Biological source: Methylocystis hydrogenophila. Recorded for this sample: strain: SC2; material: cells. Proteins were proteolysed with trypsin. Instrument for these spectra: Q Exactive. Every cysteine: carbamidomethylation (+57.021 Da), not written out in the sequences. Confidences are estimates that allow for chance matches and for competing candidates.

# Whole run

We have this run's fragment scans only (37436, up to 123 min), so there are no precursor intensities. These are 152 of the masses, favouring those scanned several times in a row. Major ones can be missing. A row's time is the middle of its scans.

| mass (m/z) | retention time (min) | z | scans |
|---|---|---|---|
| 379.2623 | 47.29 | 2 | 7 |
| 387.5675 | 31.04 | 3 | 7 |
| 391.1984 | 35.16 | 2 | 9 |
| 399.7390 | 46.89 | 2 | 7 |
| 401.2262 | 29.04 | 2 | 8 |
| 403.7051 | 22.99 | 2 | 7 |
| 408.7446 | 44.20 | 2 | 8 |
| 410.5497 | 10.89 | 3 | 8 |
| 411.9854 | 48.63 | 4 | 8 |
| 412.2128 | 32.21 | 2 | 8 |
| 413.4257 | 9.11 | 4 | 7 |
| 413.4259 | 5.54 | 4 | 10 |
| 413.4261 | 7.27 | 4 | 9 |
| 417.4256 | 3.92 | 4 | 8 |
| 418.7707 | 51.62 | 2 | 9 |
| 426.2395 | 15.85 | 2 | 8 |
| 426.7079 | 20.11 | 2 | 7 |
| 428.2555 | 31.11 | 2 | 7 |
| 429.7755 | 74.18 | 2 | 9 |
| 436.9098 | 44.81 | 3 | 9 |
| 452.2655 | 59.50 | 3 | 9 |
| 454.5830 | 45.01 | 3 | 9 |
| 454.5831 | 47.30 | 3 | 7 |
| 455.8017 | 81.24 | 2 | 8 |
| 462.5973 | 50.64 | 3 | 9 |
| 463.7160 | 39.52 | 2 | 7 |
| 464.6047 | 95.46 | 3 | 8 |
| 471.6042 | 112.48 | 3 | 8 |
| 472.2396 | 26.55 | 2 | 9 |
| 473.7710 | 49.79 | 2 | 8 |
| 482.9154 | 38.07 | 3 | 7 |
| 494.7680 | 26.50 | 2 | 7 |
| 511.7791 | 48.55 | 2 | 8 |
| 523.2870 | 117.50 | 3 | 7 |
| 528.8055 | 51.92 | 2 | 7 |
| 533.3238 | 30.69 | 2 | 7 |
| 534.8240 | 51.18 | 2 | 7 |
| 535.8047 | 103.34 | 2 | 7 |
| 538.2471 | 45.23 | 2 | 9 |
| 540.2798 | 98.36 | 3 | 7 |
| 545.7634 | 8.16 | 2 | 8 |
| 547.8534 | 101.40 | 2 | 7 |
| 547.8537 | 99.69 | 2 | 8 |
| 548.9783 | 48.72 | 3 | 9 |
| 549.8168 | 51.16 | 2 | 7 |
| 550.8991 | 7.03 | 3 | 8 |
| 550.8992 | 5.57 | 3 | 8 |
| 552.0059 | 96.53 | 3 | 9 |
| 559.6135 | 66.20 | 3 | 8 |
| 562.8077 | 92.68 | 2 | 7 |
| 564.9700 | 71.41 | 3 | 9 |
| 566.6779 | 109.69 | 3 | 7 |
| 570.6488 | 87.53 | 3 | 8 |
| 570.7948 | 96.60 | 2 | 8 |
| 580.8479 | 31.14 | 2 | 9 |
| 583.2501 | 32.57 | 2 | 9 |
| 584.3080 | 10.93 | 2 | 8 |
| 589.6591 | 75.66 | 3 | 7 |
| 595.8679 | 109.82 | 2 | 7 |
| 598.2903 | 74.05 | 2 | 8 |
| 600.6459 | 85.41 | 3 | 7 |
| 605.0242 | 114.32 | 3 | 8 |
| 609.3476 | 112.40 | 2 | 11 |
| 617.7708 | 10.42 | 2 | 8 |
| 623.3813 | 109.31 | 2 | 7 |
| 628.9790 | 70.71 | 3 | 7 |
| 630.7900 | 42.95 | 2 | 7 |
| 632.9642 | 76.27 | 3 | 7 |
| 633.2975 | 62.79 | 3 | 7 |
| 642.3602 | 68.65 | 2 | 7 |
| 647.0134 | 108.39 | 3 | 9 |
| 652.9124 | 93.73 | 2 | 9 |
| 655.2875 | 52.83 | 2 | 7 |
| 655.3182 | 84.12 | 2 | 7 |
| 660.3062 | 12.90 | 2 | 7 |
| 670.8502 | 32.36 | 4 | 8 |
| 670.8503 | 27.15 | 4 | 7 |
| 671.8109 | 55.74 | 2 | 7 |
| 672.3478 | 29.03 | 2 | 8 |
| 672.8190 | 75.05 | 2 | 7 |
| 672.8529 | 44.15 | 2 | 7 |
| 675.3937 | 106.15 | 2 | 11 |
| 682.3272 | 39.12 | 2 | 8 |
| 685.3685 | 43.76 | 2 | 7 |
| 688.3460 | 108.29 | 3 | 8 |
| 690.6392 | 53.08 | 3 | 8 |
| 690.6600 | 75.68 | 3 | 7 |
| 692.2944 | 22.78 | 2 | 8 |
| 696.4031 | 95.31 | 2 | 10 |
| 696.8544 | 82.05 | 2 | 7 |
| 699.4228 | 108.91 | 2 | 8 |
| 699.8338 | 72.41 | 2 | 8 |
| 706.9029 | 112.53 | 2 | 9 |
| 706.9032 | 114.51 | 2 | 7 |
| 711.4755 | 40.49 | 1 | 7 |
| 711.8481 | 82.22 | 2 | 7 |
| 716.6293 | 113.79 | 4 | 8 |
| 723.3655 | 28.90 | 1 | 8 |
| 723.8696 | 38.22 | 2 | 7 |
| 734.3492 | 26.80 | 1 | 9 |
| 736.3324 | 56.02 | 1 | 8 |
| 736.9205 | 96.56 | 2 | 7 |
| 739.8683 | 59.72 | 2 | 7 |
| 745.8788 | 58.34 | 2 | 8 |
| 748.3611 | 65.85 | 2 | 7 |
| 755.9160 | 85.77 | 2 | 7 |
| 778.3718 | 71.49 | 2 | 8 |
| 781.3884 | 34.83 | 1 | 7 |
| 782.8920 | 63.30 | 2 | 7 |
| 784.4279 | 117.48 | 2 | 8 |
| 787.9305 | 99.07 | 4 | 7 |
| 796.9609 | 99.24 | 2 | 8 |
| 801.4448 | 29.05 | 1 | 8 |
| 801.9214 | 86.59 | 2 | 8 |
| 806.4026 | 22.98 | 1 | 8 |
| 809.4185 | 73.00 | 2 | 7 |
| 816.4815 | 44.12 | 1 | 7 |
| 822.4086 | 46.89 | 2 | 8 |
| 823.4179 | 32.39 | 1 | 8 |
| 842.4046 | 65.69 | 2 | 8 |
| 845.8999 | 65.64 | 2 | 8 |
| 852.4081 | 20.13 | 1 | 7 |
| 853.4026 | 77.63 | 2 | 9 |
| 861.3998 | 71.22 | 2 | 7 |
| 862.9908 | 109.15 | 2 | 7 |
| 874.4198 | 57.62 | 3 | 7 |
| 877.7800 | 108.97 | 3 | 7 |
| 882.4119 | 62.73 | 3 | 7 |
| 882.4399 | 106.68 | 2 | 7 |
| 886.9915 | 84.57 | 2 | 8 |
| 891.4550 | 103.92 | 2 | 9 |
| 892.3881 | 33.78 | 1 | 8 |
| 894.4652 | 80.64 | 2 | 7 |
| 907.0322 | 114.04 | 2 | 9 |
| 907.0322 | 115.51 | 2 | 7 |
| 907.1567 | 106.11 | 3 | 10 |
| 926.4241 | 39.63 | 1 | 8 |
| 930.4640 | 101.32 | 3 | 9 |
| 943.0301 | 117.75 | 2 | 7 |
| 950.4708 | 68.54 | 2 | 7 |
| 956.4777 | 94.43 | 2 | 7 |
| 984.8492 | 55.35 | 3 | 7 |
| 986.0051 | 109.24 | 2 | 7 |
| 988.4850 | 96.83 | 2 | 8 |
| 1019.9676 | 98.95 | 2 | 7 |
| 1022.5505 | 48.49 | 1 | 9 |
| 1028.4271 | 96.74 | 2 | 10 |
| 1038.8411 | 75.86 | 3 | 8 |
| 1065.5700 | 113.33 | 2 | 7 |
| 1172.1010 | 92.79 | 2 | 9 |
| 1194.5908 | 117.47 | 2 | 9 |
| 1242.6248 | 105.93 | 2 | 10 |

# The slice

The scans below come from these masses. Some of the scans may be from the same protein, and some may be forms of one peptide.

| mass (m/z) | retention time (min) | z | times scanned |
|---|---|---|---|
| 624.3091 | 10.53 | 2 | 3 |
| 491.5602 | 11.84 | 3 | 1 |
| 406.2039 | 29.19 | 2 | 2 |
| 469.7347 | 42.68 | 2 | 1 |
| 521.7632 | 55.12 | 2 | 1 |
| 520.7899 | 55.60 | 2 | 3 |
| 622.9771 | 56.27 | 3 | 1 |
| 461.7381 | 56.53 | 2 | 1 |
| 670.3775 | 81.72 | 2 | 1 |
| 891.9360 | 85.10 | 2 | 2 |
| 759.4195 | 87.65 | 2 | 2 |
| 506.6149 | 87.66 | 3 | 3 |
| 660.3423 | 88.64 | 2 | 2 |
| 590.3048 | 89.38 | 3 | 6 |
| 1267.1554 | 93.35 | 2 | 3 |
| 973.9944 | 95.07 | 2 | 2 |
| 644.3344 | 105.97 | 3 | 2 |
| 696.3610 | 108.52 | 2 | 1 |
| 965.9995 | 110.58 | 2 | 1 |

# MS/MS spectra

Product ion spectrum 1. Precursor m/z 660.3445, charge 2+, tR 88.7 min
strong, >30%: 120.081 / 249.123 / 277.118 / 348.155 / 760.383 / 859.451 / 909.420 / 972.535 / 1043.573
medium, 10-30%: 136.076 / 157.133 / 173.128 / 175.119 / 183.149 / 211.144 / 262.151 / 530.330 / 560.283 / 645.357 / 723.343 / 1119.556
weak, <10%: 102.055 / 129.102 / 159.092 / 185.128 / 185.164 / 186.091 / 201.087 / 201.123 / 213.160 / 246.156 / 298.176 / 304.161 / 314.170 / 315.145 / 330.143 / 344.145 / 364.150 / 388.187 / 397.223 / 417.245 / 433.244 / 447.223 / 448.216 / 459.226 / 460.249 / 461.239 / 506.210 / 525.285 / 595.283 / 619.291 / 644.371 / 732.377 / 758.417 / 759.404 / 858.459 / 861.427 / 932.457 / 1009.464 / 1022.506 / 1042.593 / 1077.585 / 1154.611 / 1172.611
Likeliest peptide: FEALVDDLIQ(deam)R, 0.99
Source protein: Chaperone protein DnaK (dnaK, A0ABX6EHL0, Methylocystis rosea)
Fragment ions: 102.055 is imm. E, 120.081 is imm. F, 157.133 is AL-CO internal, 175.119 is y1, 185.128 is AL internal, 185.164 is LV-CO internal, 201.087 is EA internal, 213.160 is LV internal, 249.123 is a2, 277.118 is b2, 304.161 is y2, 314.170 is EAL internal, 330.143 is b3-H2O, 344.145 is DDL internal, 348.155 is b3, 417.245 is y3, 433.244 is a4, 461.239 is b4, 530.330 is y4, 645.357 is y5, 760.383 is y6, 859.451 is y7, 972.535 is y8, 1043.573 is y9, 1154.611 is y10-H2O, 1172.611 is y10

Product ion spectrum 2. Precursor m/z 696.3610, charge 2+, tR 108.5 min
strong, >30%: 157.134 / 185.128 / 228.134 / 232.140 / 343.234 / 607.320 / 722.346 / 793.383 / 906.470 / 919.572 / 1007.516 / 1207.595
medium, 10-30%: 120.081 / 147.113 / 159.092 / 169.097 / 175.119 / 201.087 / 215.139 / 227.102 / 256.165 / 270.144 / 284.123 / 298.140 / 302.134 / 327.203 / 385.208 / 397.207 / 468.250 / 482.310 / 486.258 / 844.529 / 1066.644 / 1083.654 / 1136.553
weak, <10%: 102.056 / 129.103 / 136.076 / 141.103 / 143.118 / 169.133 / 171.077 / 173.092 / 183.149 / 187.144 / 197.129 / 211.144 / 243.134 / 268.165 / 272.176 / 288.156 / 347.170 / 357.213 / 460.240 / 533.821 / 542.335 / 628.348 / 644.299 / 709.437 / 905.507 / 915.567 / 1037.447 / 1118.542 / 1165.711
Likeliest peptide: ALAETIADFLDGR, 0.99
Source protein: Glycosyltransferase family 4 protein (F7D13_08780, A0ABX6EI52, Methylocystis rosea)
Fragment ions: 102.056 is imm. E, 120.081 is imm. F, 157.134 is a2, 173.092 is AE-CO internal, 175.119 is y1, 185.128 is b2, 187.144 is TI-CO internal, 197.129 is TI-H2O internal, 201.087 is AE internal, 215.139 is TI internal, 232.140 is y2, 256.165 is b3, 284.123 is AET-H2O internal, 302.134 is AET internal, 347.170 is y3, 357.213 is a4, 385.208 is b4, 468.250 is b5-H2O, 486.258 is b5, 607.320 is y5, 722.346 is y6, 793.383 is y7, 906.470 is y8, 1007.516 is y9, 1118.542 is y10-H2O, 1136.553 is y10, 1207.595 is y11
Probably mixed in: LNVFPINIPPLR (2+), giving 228.134 is b2, 327.203 is b3, 482.310 is y4, 709.437 is y6, 919.572 is y8, 1066.644 is y9, 1165.711 is y10

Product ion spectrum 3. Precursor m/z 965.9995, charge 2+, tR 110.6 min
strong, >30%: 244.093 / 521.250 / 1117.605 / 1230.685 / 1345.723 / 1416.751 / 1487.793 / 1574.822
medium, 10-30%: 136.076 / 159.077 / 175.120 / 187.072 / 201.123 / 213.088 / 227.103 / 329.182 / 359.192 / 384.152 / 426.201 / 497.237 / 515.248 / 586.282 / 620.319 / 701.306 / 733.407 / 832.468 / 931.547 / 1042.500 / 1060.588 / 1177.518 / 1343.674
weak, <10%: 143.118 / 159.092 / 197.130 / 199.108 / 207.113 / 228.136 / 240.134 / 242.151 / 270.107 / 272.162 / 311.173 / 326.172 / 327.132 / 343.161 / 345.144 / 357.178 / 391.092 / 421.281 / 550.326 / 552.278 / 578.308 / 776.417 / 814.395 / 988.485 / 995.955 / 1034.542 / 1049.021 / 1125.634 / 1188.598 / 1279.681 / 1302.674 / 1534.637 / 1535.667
Likeliest peptide: DAGLSAADIGEVVLVGGMTR, 0.99
Source protein: Chaperone protein DnaK (dnaK, A0ABX6EHL0, Methylocystis rosea)
Fragment ions: 159.077 is a2, 175.120 is y1, 187.072 is b2, 201.123 is LS internal, 242.151 is AGL internal, 244.093 is b3, 272.162 is LSA internal, 329.182 is a4, 345.144 is SAAD internal, 357.178 is b4, 426.201 is b5-H2O, 497.237 is b6-H2O, 515.248 is b6, 521.250 is y5, 586.282 is b7, 620.319 is y6, 701.306 is b8, 733.407 is y7, 814.395 is b9, 832.468 is y8, 931.547 is y9, 1060.588 is y10, 1117.605 is y11, 1230.685 is y12, 1345.723 is y13, 1416.751 is y14, 1487.793 is y15, 1574.822 is y16

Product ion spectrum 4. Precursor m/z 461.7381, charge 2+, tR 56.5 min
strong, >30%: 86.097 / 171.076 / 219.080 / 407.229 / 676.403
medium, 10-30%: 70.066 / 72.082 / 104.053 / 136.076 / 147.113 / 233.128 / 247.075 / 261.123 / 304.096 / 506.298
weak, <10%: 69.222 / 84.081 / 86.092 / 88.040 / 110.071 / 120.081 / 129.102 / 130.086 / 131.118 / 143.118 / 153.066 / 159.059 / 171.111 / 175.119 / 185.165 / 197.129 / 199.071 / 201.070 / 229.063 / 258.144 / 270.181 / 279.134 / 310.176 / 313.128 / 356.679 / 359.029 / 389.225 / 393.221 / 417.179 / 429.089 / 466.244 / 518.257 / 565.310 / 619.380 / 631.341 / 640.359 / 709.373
Likeliest peptide: DMGLVPYK, 0.99
Source protein: Chaperone protein DnaK (dnaK, A0ABX6EHL0, Methylocystis rosea)
Fragment ions: 70.066 is imm. P, 72.082 is imm. V, 84.081 is imm. K-NH3, 86.097 is imm. L/I, 88.040 is a1, 104.053 is imm. M, 129.102 is y1-H2O, 130.086 is y1-NH3, 136.076 is imm. Y, 143.118 is GL-CO internal, 147.113 is y1, 171.111 is GL internal, 197.129 is VP internal, 219.080 is a2, 229.063 is b2-H2O, 233.128 is PY-CO internal, 247.075 is b2, 261.123 is PY internal, 270.181 is GLV internal, 304.096 is b3, 310.176 is y2, 407.229 is y3, 417.179 is b4, 506.298 is y4, 619.380 is y5, 676.403 is y6

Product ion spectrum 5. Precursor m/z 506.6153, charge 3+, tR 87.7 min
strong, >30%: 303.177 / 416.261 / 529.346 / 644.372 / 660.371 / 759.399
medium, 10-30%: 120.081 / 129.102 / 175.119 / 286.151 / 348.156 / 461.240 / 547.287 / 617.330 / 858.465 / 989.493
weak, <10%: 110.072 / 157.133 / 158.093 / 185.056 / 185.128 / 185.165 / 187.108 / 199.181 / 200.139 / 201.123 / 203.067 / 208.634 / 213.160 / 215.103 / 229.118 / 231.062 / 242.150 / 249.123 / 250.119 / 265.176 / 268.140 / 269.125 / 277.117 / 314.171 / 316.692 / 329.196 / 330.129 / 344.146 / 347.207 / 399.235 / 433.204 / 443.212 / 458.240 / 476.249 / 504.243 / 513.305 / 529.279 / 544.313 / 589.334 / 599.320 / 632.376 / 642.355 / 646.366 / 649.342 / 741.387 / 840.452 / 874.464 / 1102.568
Likeliest peptide: AKFEALVDDLIQR, 0.98
Source protein: Chaperone protein DnaK (dnaK, A0ABX6EHL0, Methylocystis rosea)
Fragment ions: 120.081 is imm. F, 157.133 is AL-CO internal, 158.093 is y1-NH3, 175.119 is y1, 185.128 is AL internal, 185.165 is LV-CO internal, 187.108 is VD-CO internal, 200.139 is b2, 201.123 is DL-CO internal, 203.067 is DD-CO internal, 208.634 is y3^2, 213.160 is LV internal, 215.103 is VD internal, 229.118 is DL internal, 231.062 is DD internal, 242.150 is IQ internal, 249.123 is FE-CO internal, 265.176 is y4^2, 277.117 is FE internal, 286.151 is y2-NH3, 303.177 is y2, 314.171 is EAL internal, 329.196 is b3-H2O, 330.129 is VDD internal, 344.146 is DDL internal, 347.207 is b3, 348.156 is FEA internal, 399.235 is y3-NH3, 416.261 is y3, 443.212 is LVDD internal, 458.240 is b4-H2O, 461.240 is FEAL internal, 476.249 is b4, 529.279 is b5-H2O, 529.346 is y4, 547.287 is b5, 632.376 is a6, 642.355 is b6-H2O, 644.372 is y5, 660.371 is b6, 741.387 is y6-H2O, 759.399 is y6, 840.452 is y7-H2O, 858.465 is y7, 874.464 is b8, 989.493 is b9, 1102.568 is b10

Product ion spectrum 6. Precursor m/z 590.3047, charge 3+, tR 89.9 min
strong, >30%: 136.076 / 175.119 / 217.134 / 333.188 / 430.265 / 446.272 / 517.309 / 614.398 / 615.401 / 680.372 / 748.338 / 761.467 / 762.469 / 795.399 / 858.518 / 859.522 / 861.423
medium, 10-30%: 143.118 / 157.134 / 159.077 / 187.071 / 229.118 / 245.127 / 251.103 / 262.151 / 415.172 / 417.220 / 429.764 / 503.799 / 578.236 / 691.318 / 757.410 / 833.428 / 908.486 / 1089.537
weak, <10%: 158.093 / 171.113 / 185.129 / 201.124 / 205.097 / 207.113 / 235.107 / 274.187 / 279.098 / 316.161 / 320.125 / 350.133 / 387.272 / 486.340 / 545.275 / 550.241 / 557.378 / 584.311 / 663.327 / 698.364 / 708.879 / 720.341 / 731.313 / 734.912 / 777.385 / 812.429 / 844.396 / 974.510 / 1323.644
Likeliest peptide: none found
Part of the spectrum fits: GDFPFGAVIVR (2+), giving 175.119 is y1, 274.187 is y2, 320.125 is b3, 387.272 is y3, 486.340 is y4, 557.378 is y5, 614.398 is y6, 761.467 is y7, 858.518 is y8

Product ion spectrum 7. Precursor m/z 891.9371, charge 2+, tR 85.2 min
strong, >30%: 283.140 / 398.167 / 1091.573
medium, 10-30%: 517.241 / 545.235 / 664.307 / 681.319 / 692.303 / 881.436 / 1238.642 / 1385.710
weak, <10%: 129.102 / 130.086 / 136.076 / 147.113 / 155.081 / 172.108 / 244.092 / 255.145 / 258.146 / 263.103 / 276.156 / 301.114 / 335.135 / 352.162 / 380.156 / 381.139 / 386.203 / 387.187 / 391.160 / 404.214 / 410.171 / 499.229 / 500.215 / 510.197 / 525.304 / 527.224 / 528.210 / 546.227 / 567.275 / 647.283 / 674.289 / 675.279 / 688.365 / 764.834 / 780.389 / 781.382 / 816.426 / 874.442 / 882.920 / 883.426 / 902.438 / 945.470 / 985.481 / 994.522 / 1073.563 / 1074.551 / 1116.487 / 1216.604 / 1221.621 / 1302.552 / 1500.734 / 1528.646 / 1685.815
Likeliest peptide: unknown

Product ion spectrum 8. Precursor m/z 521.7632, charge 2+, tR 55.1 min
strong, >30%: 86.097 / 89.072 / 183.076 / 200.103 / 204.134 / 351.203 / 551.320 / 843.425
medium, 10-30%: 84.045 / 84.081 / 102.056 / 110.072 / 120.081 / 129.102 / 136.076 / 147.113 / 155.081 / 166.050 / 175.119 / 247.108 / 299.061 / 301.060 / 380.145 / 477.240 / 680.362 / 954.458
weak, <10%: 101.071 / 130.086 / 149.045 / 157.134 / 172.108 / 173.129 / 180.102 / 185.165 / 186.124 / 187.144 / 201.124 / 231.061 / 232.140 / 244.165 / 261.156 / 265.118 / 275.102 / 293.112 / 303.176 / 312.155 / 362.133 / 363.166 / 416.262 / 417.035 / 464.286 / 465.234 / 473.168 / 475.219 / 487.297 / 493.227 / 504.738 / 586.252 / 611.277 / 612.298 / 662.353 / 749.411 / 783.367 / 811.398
Likeliest peptide: AQYESLFGK, 0.99
Source protein: MBL fold metallo-hydrolase (F7D13_02410, A0ABX6EG91, Methylocystis rosea)
Fragment ions: 84.045 is imm. E-H2O, 84.081 is imm. K-NH3, 86.097 is imm. L/I, 101.071 is imm. Q, 102.056 is imm. E, 120.081 is imm. F, 129.102 is y1-H2O, 130.086 is y1-NH3, 136.076 is imm. Y, 147.113 is y1, 172.108 is a2, 173.129 is SL-CO internal, 183.076 is b2-NH3, 186.124 is y2-H2O, 200.103 is b2, 201.124 is SL internal, 204.134 is y2, 265.118 is YE-CO internal, 275.102 is YE-H2O internal, 293.112 is YE internal, 351.203 is y3, 362.133 is YES-H2O internal, 363.166 is b3, 380.145 is YES internal, 464.286 is y4, 477.240 is y8-H2O^2, 493.227 is YESL internal, 551.320 is y5, 662.353 is y6-H2O, 680.362 is y6, 843.425 is y7, 954.458 is y8-NH3

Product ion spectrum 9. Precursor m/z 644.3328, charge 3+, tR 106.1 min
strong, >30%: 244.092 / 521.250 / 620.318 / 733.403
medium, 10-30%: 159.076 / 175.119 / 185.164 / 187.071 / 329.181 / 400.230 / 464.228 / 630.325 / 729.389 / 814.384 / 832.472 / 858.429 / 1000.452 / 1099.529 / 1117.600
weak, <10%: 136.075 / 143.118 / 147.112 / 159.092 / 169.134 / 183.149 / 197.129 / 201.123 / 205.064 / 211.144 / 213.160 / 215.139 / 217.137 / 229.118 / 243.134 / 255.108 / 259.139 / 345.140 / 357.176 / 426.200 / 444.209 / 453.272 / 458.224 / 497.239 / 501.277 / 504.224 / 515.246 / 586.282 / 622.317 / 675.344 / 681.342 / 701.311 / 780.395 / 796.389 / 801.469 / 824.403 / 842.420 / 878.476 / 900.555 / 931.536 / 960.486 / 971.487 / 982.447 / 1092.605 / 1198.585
The same neutral mass as scan 3, in a different charge state, but 4 min earlier. Recurring here: scan 3's b8, y1, y5, y6, y7, y8, y9 and y11.
Likeliest peptide: DAGLSAADIGEVVLVGGMTR, 0.99
Source protein: Chaperone protein DnaK (dnaK, A0ABX6EHL0, Methylocystis rosea)
Fragment ions: 159.076 is a2, 175.119 is y1, 185.164 is VL-CO internal, 187.071 is b2, 201.123 is LS internal, 213.160 is VL internal, 229.118 is DI internal, 244.092 is b3, 259.139 is y2-NH3, 329.181 is a4, 345.140 is SAAD internal, 357.176 is b4, 426.200 is b5-H2O, 444.209 is b5, 464.228 is y4, 497.239 is b6-H2O, 504.224 is y5-NH3, 515.246 is b6, 521.250 is y5, 586.282 is b7, 620.318 is y6, 701.311 is b8, 733.403 is y7, 796.389 is b9-H2O, 832.472 is y8, 931.536 is y9, 982.447 is b11-H2O, 1000.452 is b11, 1099.529 is b12, 1117.600 is y11, 1198.585 is b13

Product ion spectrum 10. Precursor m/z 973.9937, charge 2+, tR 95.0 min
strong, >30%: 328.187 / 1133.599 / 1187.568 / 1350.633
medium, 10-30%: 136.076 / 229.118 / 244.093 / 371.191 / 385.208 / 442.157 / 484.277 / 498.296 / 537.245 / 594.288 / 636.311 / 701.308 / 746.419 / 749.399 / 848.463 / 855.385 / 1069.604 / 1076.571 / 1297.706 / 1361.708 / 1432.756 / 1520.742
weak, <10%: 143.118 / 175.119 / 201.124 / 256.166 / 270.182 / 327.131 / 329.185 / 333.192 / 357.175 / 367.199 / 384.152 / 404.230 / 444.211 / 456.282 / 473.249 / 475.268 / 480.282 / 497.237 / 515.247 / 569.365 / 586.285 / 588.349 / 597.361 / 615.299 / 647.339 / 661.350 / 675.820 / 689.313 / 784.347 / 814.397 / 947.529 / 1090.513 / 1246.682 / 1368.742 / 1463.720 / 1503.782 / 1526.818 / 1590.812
Relative to scan 3, the neutral mass is about 15.99 Da heavier. Recurring here: that scan's b3, b4, b6, b7, b8, b9 and y1. Moved by the same mass: that scan's y5 to 537.245, y6 to 636.311, y7 to 749.399, y8 to 848.463, y9 to 947.529.
Likeliest peptide: DAGLSAADIGEVVLVGGM(ox)TR, 0.99
Source protein: Chaperone protein DnaK (dnaK, A0ABX6EHL0, Methylocystis rosea)
Fragment ions: 175.119 is y1, 244.093 is b3, 270.182 is LVG internal, 328.187 is EVV internal, 357.175 is b4, 371.191 is AADI internal, 385.208 is GEVV internal, 444.211 is b5, 473.249 is y5-CH4SO, 497.237 is b6-H2O, 515.247 is b6, 537.245 is y5, 586.285 is b7, 636.311 is y6, 701.308 is b8, 749.399 is y7, 814.397 is b9, 848.463 is y8, 947.529 is y9, 1069.604 is y11-CH4SO, 1076.571 is y10, 1133.599 is y11, 1246.682 is y12, 1297.706 is y13-CH4SO, 1361.708 is y13, 1368.742 is y14-CH4SO, 1432.756 is y14, 1503.782 is y15, 1526.818 is y16-CH4SO, 1590.812 is y16

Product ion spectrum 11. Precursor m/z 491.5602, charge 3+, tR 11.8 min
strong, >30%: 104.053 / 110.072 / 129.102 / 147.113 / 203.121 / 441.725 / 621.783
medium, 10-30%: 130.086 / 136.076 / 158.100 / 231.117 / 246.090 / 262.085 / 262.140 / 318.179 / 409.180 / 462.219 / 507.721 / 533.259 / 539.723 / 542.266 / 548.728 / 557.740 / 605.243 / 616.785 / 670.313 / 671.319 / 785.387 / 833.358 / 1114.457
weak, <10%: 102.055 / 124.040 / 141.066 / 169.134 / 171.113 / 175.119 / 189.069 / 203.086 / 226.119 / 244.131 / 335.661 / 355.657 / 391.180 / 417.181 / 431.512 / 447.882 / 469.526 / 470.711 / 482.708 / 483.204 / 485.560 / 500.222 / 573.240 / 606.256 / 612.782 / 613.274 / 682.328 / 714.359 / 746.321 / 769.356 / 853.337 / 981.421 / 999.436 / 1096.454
Likeliest peptide: MVKDAEEHAAEDK, 0.99
Source protein: Chaperone protein DnaK (dnaK, A0ABX6EHL0, Methylocystis rosea)
Fragment ions: 102.055 is imm. E, 104.053 is imm. M, 110.072 is imm. H, 129.102 is y1-H2O, 130.086 is y1-NH3, 147.113 is y1, 203.121 is a2, 231.117 is b2, 244.131 is y2-H2O, 262.140 is y2, 335.661 is y6^2, 391.180 is y3, 409.180 is EHAA internal, 447.882 is y12^3, 462.219 is y4, 470.711 is b8^2, 485.560 is p-H2O^3, 500.222 is y9^2, 533.259 is y5, 548.728 is y10-H2O^2, 557.740 is y10^2, 612.782 is y11-H2O^2, 613.274 is y11-NH3^2, 621.783 is y11^2, 670.313 is y6, 671.319 is y12^2, 981.421 is y9-H2O, 999.436 is y9, 1096.454 is y10-H2O, 1114.457 is y10

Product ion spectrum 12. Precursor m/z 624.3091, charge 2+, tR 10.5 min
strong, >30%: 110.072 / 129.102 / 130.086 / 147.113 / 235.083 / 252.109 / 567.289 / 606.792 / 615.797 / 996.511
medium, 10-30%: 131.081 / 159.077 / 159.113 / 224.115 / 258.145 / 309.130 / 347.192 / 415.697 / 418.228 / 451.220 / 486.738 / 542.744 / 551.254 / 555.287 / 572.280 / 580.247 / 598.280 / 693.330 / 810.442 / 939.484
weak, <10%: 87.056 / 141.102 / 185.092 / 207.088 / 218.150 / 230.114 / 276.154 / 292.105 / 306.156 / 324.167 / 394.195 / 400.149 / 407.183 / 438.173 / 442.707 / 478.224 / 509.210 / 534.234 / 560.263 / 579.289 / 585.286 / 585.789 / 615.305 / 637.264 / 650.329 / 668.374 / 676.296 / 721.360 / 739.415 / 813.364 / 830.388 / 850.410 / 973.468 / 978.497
Likeliest peptide: NHGEAAIHAAEK, 0.99
Source protein: a variant or close relative of Chaperone protein DnaK (dnaK, A0ABX6EHL0, Methylocystis rosea)
Fragment ions: 87.056 is a1, 110.072 is imm. H, 129.102 is y1-H2O, 130.086 is y1-NH3, 147.113 is y1, 224.115 is a2, 235.083 is b2-NH3, 252.109 is b2, 258.145 is y2-H2O, 276.154 is y2, 292.105 is b3-NH3, 309.130 is b3, 347.192 is y3, 407.183 is b8-NH3^2, 415.697 is b8^2, 418.228 is y4, 438.173 is b4, 442.707 is b9-NH3^2, 451.220 is b9^2, 478.224 is b10-NH3^2, 486.738 is b10^2, 509.210 is b5, 542.744 is b11-NH3^2, 551.254 is b11^2, 555.287 is y5, 567.289 is y11^2, 580.247 is b6, 615.305 is p-H2O^2, 615.797 is p-NH3^2, 668.374 is y6, 676.296 is b7-NH3, 693.330 is b7, 739.415 is y7, 810.442 is y8, 813.364 is b8-NH3, 830.388 is b8, 939.484 is y9, 978.497 is y10-H2O, 996.511 is y10

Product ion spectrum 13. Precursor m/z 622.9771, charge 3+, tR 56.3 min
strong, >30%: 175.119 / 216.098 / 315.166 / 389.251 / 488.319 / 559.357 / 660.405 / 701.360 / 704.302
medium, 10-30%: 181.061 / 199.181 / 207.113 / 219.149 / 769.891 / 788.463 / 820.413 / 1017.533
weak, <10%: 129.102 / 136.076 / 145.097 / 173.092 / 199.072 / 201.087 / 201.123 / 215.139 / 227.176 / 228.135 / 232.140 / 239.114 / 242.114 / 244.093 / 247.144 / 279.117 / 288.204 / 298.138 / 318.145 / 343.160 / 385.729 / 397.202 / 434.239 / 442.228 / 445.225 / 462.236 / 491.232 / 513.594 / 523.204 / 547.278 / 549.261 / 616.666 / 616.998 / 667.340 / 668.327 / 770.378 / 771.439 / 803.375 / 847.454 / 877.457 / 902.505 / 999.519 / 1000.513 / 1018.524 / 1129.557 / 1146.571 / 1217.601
Likeliest peptide: SQVFSTAEDNQTAVTIR, 0.99
Source protein: Chaperone protein DnaK (dnaK, A0ABX6EHL0, Methylocystis rosea)
Fragment ions: 145.097 is TA-CO internal, 173.092 is TA internal, 175.119 is y1, 199.072 is b2-NH3, 201.087 is AE internal, 201.123 is VT internal, 215.139 is TI internal, 216.098 is b2, 219.149 is VF-CO internal, 228.135 is QV internal, 247.144 is VF internal, 288.204 is y2, 298.138 is b3-NH3, 315.166 is b3, 385.729 is y7-H2O^2, 389.251 is y3, 434.239 is a4, 462.236 is b4, 488.319 is y4, 559.357 is y5, 660.405 is y6, 771.439 is y7-NH3, 788.463 is y7, 902.505 is y8, 999.519 is y9-H2O, 1000.513 is y9-NH3, 1017.533 is y9, 1129.557 is y10-NH3, 1146.571 is y10

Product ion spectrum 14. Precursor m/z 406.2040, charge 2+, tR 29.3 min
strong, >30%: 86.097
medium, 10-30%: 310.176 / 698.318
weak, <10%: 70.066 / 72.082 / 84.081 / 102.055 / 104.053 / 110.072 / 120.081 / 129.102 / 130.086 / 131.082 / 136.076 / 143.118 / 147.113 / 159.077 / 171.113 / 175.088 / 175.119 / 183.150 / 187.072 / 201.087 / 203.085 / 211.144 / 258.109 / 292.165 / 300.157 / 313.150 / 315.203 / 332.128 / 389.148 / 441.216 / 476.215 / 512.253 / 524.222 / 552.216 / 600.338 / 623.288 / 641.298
Likeliest peptide: LGEAMYK, 0.99
Source protein: Chaperone protein DnaK (dnaK, A0ABX6EHL0, Methylocystis rosea)
Fragment ions: 84.081 is imm. K-NH3, 86.097 is imm. L/I, 102.055 is imm. E, 104.053 is imm. M, 129.102 is y1-H2O, 130.086 is y1-NH3, 136.076 is imm. Y, 143.118 is a2, 147.113 is y1, 159.077 is GE-CO internal, 171.113 is b2, 187.072 is GE internal, 201.087 is EA internal, 203.085 is AM internal, 258.109 is GEA internal, 292.165 is y2-H2O, 300.157 is b3, 310.176 is y2, 332.128 is EAM internal, 389.148 is GEAM internal, 441.216 is y3, 512.253 is y4, 623.288 is y5-H2O, 641.298 is y5, 698.318 is y6

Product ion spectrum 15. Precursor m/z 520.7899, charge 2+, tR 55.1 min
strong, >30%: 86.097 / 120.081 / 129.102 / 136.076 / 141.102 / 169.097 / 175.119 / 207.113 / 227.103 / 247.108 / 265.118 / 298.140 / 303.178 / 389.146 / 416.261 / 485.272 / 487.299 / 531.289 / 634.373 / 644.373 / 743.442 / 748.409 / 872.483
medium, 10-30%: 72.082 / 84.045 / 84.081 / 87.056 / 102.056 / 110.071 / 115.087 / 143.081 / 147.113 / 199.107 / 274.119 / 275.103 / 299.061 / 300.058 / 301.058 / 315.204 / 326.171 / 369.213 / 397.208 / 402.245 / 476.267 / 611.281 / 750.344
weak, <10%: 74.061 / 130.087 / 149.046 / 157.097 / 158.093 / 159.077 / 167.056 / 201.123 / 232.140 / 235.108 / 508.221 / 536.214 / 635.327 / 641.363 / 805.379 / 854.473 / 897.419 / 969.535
Likeliest peptide: none found

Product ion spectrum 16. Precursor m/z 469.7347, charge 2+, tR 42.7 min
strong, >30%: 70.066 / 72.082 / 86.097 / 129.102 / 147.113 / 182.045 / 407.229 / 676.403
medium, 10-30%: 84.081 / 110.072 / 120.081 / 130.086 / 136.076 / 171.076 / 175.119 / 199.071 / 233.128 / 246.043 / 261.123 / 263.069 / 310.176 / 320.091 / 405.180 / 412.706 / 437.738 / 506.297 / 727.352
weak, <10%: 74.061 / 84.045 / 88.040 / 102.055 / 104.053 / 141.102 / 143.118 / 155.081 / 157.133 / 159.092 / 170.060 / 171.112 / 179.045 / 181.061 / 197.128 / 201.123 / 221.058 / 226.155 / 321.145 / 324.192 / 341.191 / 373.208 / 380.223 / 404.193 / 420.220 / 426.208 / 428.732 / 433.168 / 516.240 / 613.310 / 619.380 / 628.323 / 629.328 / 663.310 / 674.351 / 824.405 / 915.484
Compared with scan 4, this peptide measures about 15.99 Da heavier. The peaks in common include that scan's y1, y2, y3, y4, y5 and y6. Moved by the same mass: scan 4's b2 to 263.069, b3 to 320.091.
Likeliest peptide: DM(ox)GLVPYK, 0.99
Source protein: Chaperone protein DnaK (dnaK, A0ABX6EHL0, Methylocystis rosea)
Fragment ions: 70.066 is imm. P, 72.082 is imm. V, 84.081 is imm. K-NH3, 86.097 is imm. L/I, 88.040 is a1, 104.053 is imm. M, 129.102 is y1-H2O, 130.086 is y1-NH3, 136.076 is imm. Y, 143.118 is GL-CO internal, 147.113 is y1, 171.112 is GL internal, 197.128 is VP internal, 199.071 is b2-CH4SO, 233.128 is PY-CO internal, 261.123 is PY internal, 263.069 is b2, 310.176 is y2, 320.091 is b3, 407.229 is y3, 437.738 is p-CH4SO^2, 506.297 is y4, 619.380 is y5, 676.403 is y6

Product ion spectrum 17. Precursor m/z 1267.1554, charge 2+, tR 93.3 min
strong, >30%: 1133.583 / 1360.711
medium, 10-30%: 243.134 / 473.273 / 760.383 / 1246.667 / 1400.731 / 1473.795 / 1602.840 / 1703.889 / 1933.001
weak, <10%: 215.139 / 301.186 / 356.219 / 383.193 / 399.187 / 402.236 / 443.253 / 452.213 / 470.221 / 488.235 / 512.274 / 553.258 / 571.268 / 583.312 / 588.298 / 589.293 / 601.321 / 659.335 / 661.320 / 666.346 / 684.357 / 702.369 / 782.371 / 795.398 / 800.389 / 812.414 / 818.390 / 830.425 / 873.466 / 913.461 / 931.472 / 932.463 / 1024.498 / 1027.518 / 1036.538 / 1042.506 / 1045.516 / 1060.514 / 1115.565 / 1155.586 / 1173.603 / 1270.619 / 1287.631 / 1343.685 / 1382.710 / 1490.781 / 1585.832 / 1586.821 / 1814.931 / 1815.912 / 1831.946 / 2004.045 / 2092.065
Likeliest peptide: IELSSATQTEINLPYITADATGPK, 0.99
Source protein: Chaperone protein DnaK (dnaK, A0ABX6EHL0, Methylocystis rosea)
Fragment ions: 215.139 is a2, 243.134 is b2, 301.186 is y3, 356.219 is b3, 402.236 is y4, 443.253 is b4, 473.273 is y5, 512.274 is b5-H2O, 571.268 is y6-NH3, 583.312 is b6-H2O, 588.298 is y6, 601.321 is b6, 659.335 is y7, 661.320 is PYITAD internal, 684.357 is b7-H2O, 702.369 is b7, 760.383 is y8, 812.414 is b8-H2O, 830.425 is b8, 873.466 is y9, 913.461 is b9-H2O, 931.472 is b9, 1036.538 is y10, 1042.506 is b10-H2O, 1060.514 is b10, 1115.565 is y11-H2O, 1133.583 is y11, 1155.586 is b11-H2O, 1173.603 is b11, 1246.667 is y12, 1270.619 is b12-NH3, 1287.631 is b12, 1343.685 is y13-NH3, 1360.711 is y13, 1382.710 is b13-H2O, 1400.731 is b13, 1473.795 is y14, 1602.840 is y15, 1703.889 is y16, 1814.931 is y17-NH3, 1831.946 is y17, 1933.001 is y18, 2004.045 is y19

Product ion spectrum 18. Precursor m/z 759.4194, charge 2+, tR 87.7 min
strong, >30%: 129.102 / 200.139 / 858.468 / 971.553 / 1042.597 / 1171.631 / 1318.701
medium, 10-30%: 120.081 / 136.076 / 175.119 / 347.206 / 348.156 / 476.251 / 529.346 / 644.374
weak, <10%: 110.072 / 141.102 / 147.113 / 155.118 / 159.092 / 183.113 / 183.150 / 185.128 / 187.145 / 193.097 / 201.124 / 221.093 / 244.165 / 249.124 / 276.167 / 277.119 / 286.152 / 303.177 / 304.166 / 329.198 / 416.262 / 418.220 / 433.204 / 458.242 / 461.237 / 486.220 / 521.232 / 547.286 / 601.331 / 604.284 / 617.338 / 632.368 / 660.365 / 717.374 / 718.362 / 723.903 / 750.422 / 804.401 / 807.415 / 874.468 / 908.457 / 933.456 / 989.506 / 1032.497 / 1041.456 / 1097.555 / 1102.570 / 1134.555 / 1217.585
Same neutral mass as scan 5, at another charge and at about the same time. Recurring here: that scan's b8, b10, y1, y2, y3, y4, y5 and y7.
Likeliest peptide: AKFEALVDDLIQR, 0.99
Source protein: Chaperone protein DnaK (dnaK, A0ABX6EHL0, Methylocystis rosea)
Fragment ions: 120.081 is imm. F, 175.119 is y1, 183.113 is b2-NH3, 185.128 is AL internal, 200.139 is b2, 249.124 is FE-CO internal, 277.119 is FE internal, 286.152 is y2-NH3, 303.177 is y2, 329.198 is b3-H2O, 347.206 is b3, 348.156 is FEA internal, 416.262 is y3, 458.242 is b4-H2O, 461.237 is FEAL internal, 476.251 is b4, 529.346 is y4, 547.286 is b5, 644.374 is y5, 660.365 is b6, 723.903 is y12^2, 858.468 is y7, 874.468 is b8, 971.553 is y8, 1042.597 is y9, 1102.570 is b10, 1171.631 is y10, 1318.701 is y11

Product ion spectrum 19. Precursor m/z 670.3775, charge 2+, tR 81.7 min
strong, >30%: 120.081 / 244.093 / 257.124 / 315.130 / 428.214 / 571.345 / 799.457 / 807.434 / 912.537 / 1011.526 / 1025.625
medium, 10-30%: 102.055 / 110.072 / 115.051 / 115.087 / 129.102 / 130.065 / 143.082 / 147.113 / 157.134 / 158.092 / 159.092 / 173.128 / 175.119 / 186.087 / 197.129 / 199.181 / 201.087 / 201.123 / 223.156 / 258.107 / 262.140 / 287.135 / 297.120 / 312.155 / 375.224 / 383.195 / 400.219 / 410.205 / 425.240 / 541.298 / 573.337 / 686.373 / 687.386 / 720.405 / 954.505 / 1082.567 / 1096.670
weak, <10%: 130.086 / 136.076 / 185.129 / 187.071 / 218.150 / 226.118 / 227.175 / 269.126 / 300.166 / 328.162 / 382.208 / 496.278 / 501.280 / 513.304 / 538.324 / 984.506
Likeliest peptide: GGEALIIDPVLDK, 0.99
Source protein: MBL fold metallo-hydrolase (F7D13_02410, A0ABX6EG91, Methylocystis rosea)
Fragment ions: 102.055 is imm. E, 115.051 is b2, 129.102 is y1-H2O, 130.086 is y1-NH3, 147.113 is y1, 157.134 is AL-CO internal, 185.129 is AL internal, 187.071 is GE internal, 197.129 is PV internal, 199.181 is LI-CO internal, 201.087 is EA internal, 227.175 is LI internal, 244.093 is b3, 258.107 is GEA internal, 262.140 is y2, 287.135 is a4, 297.120 is b4-H2O, 312.155 is DPV internal, 315.130 is b4, 375.224 is y3, 400.219 is a5, 410.205 is b5-H2O, 425.240 is IDPV internal, 428.214 is b5, 513.304 is a6, 541.298 is b6, 571.345 is y5, 686.373 is y6, 799.457 is y7, 912.537 is y8, 1025.625 is y9, 1096.670 is y10

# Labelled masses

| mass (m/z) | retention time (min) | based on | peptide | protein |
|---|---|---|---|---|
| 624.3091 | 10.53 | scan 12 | NHGEAAIHAAEK | a variant or close relative of dnaK |
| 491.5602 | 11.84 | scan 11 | MVKDAEEHAAEDK | dnaK |
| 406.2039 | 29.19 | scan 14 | LGEAMYK | dnaK |
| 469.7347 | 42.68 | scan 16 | DM(ox)GLVPYK | dnaK |
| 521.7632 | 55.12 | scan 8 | AQYESLFGK | MBL fold metallo-hydrolase (A0ABX6EG91) |
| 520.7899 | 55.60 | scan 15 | no label | - |
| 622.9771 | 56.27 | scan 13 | SQVFSTAEDNQTAVTIR | dnaK |
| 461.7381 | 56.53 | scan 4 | DMGLVPYK | dnaK |
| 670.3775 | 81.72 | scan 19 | GGEALIIDPVLDK | MBL fold metallo-hydrolase (A0ABX6EG91) |
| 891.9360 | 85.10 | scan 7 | no label | - |
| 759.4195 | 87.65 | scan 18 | AKFEALVDDLIQR | dnaK |
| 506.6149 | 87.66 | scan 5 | AKFEALVDDLIQR | dnaK |
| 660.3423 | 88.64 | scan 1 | FEALVDDLIQ(deam)R | dnaK |
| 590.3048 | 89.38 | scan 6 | no label | - |
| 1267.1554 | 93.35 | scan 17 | IELSSATQTEINLPYITADATGPK | dnaK |
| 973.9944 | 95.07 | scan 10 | DAGLSAADIGEVVLVGGM(ox)TR | dnaK |
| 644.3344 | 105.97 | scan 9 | DAGLSAADIGEVVLVGGMTR | dnaK |
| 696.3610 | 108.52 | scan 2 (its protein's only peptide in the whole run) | ALAETIADFLDGR | Glycosyltransferase family 4 protein (A0ABX6EI52) (rests on one peptide) |
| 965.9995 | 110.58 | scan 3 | DAGLSAADIGEVVLVGGMTR | dnaK |

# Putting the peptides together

- Scans 1, 3, 4, 5, 9, 10, 11, 12, 13, 14, 16, 17 and 18: 9 peptides of Chaperone protein DnaK (dnaK, A0ABX6EHL0, Methylocystis rosea) or of its close relatives.
- Scans 8 and 19: 2 peptides of MBL fold metallo-hydrolase (F7D13_02410, A0ABX6EG91, Methylocystis rosea). These scans cover residues 23-35 and 149-157 of its 345 residues.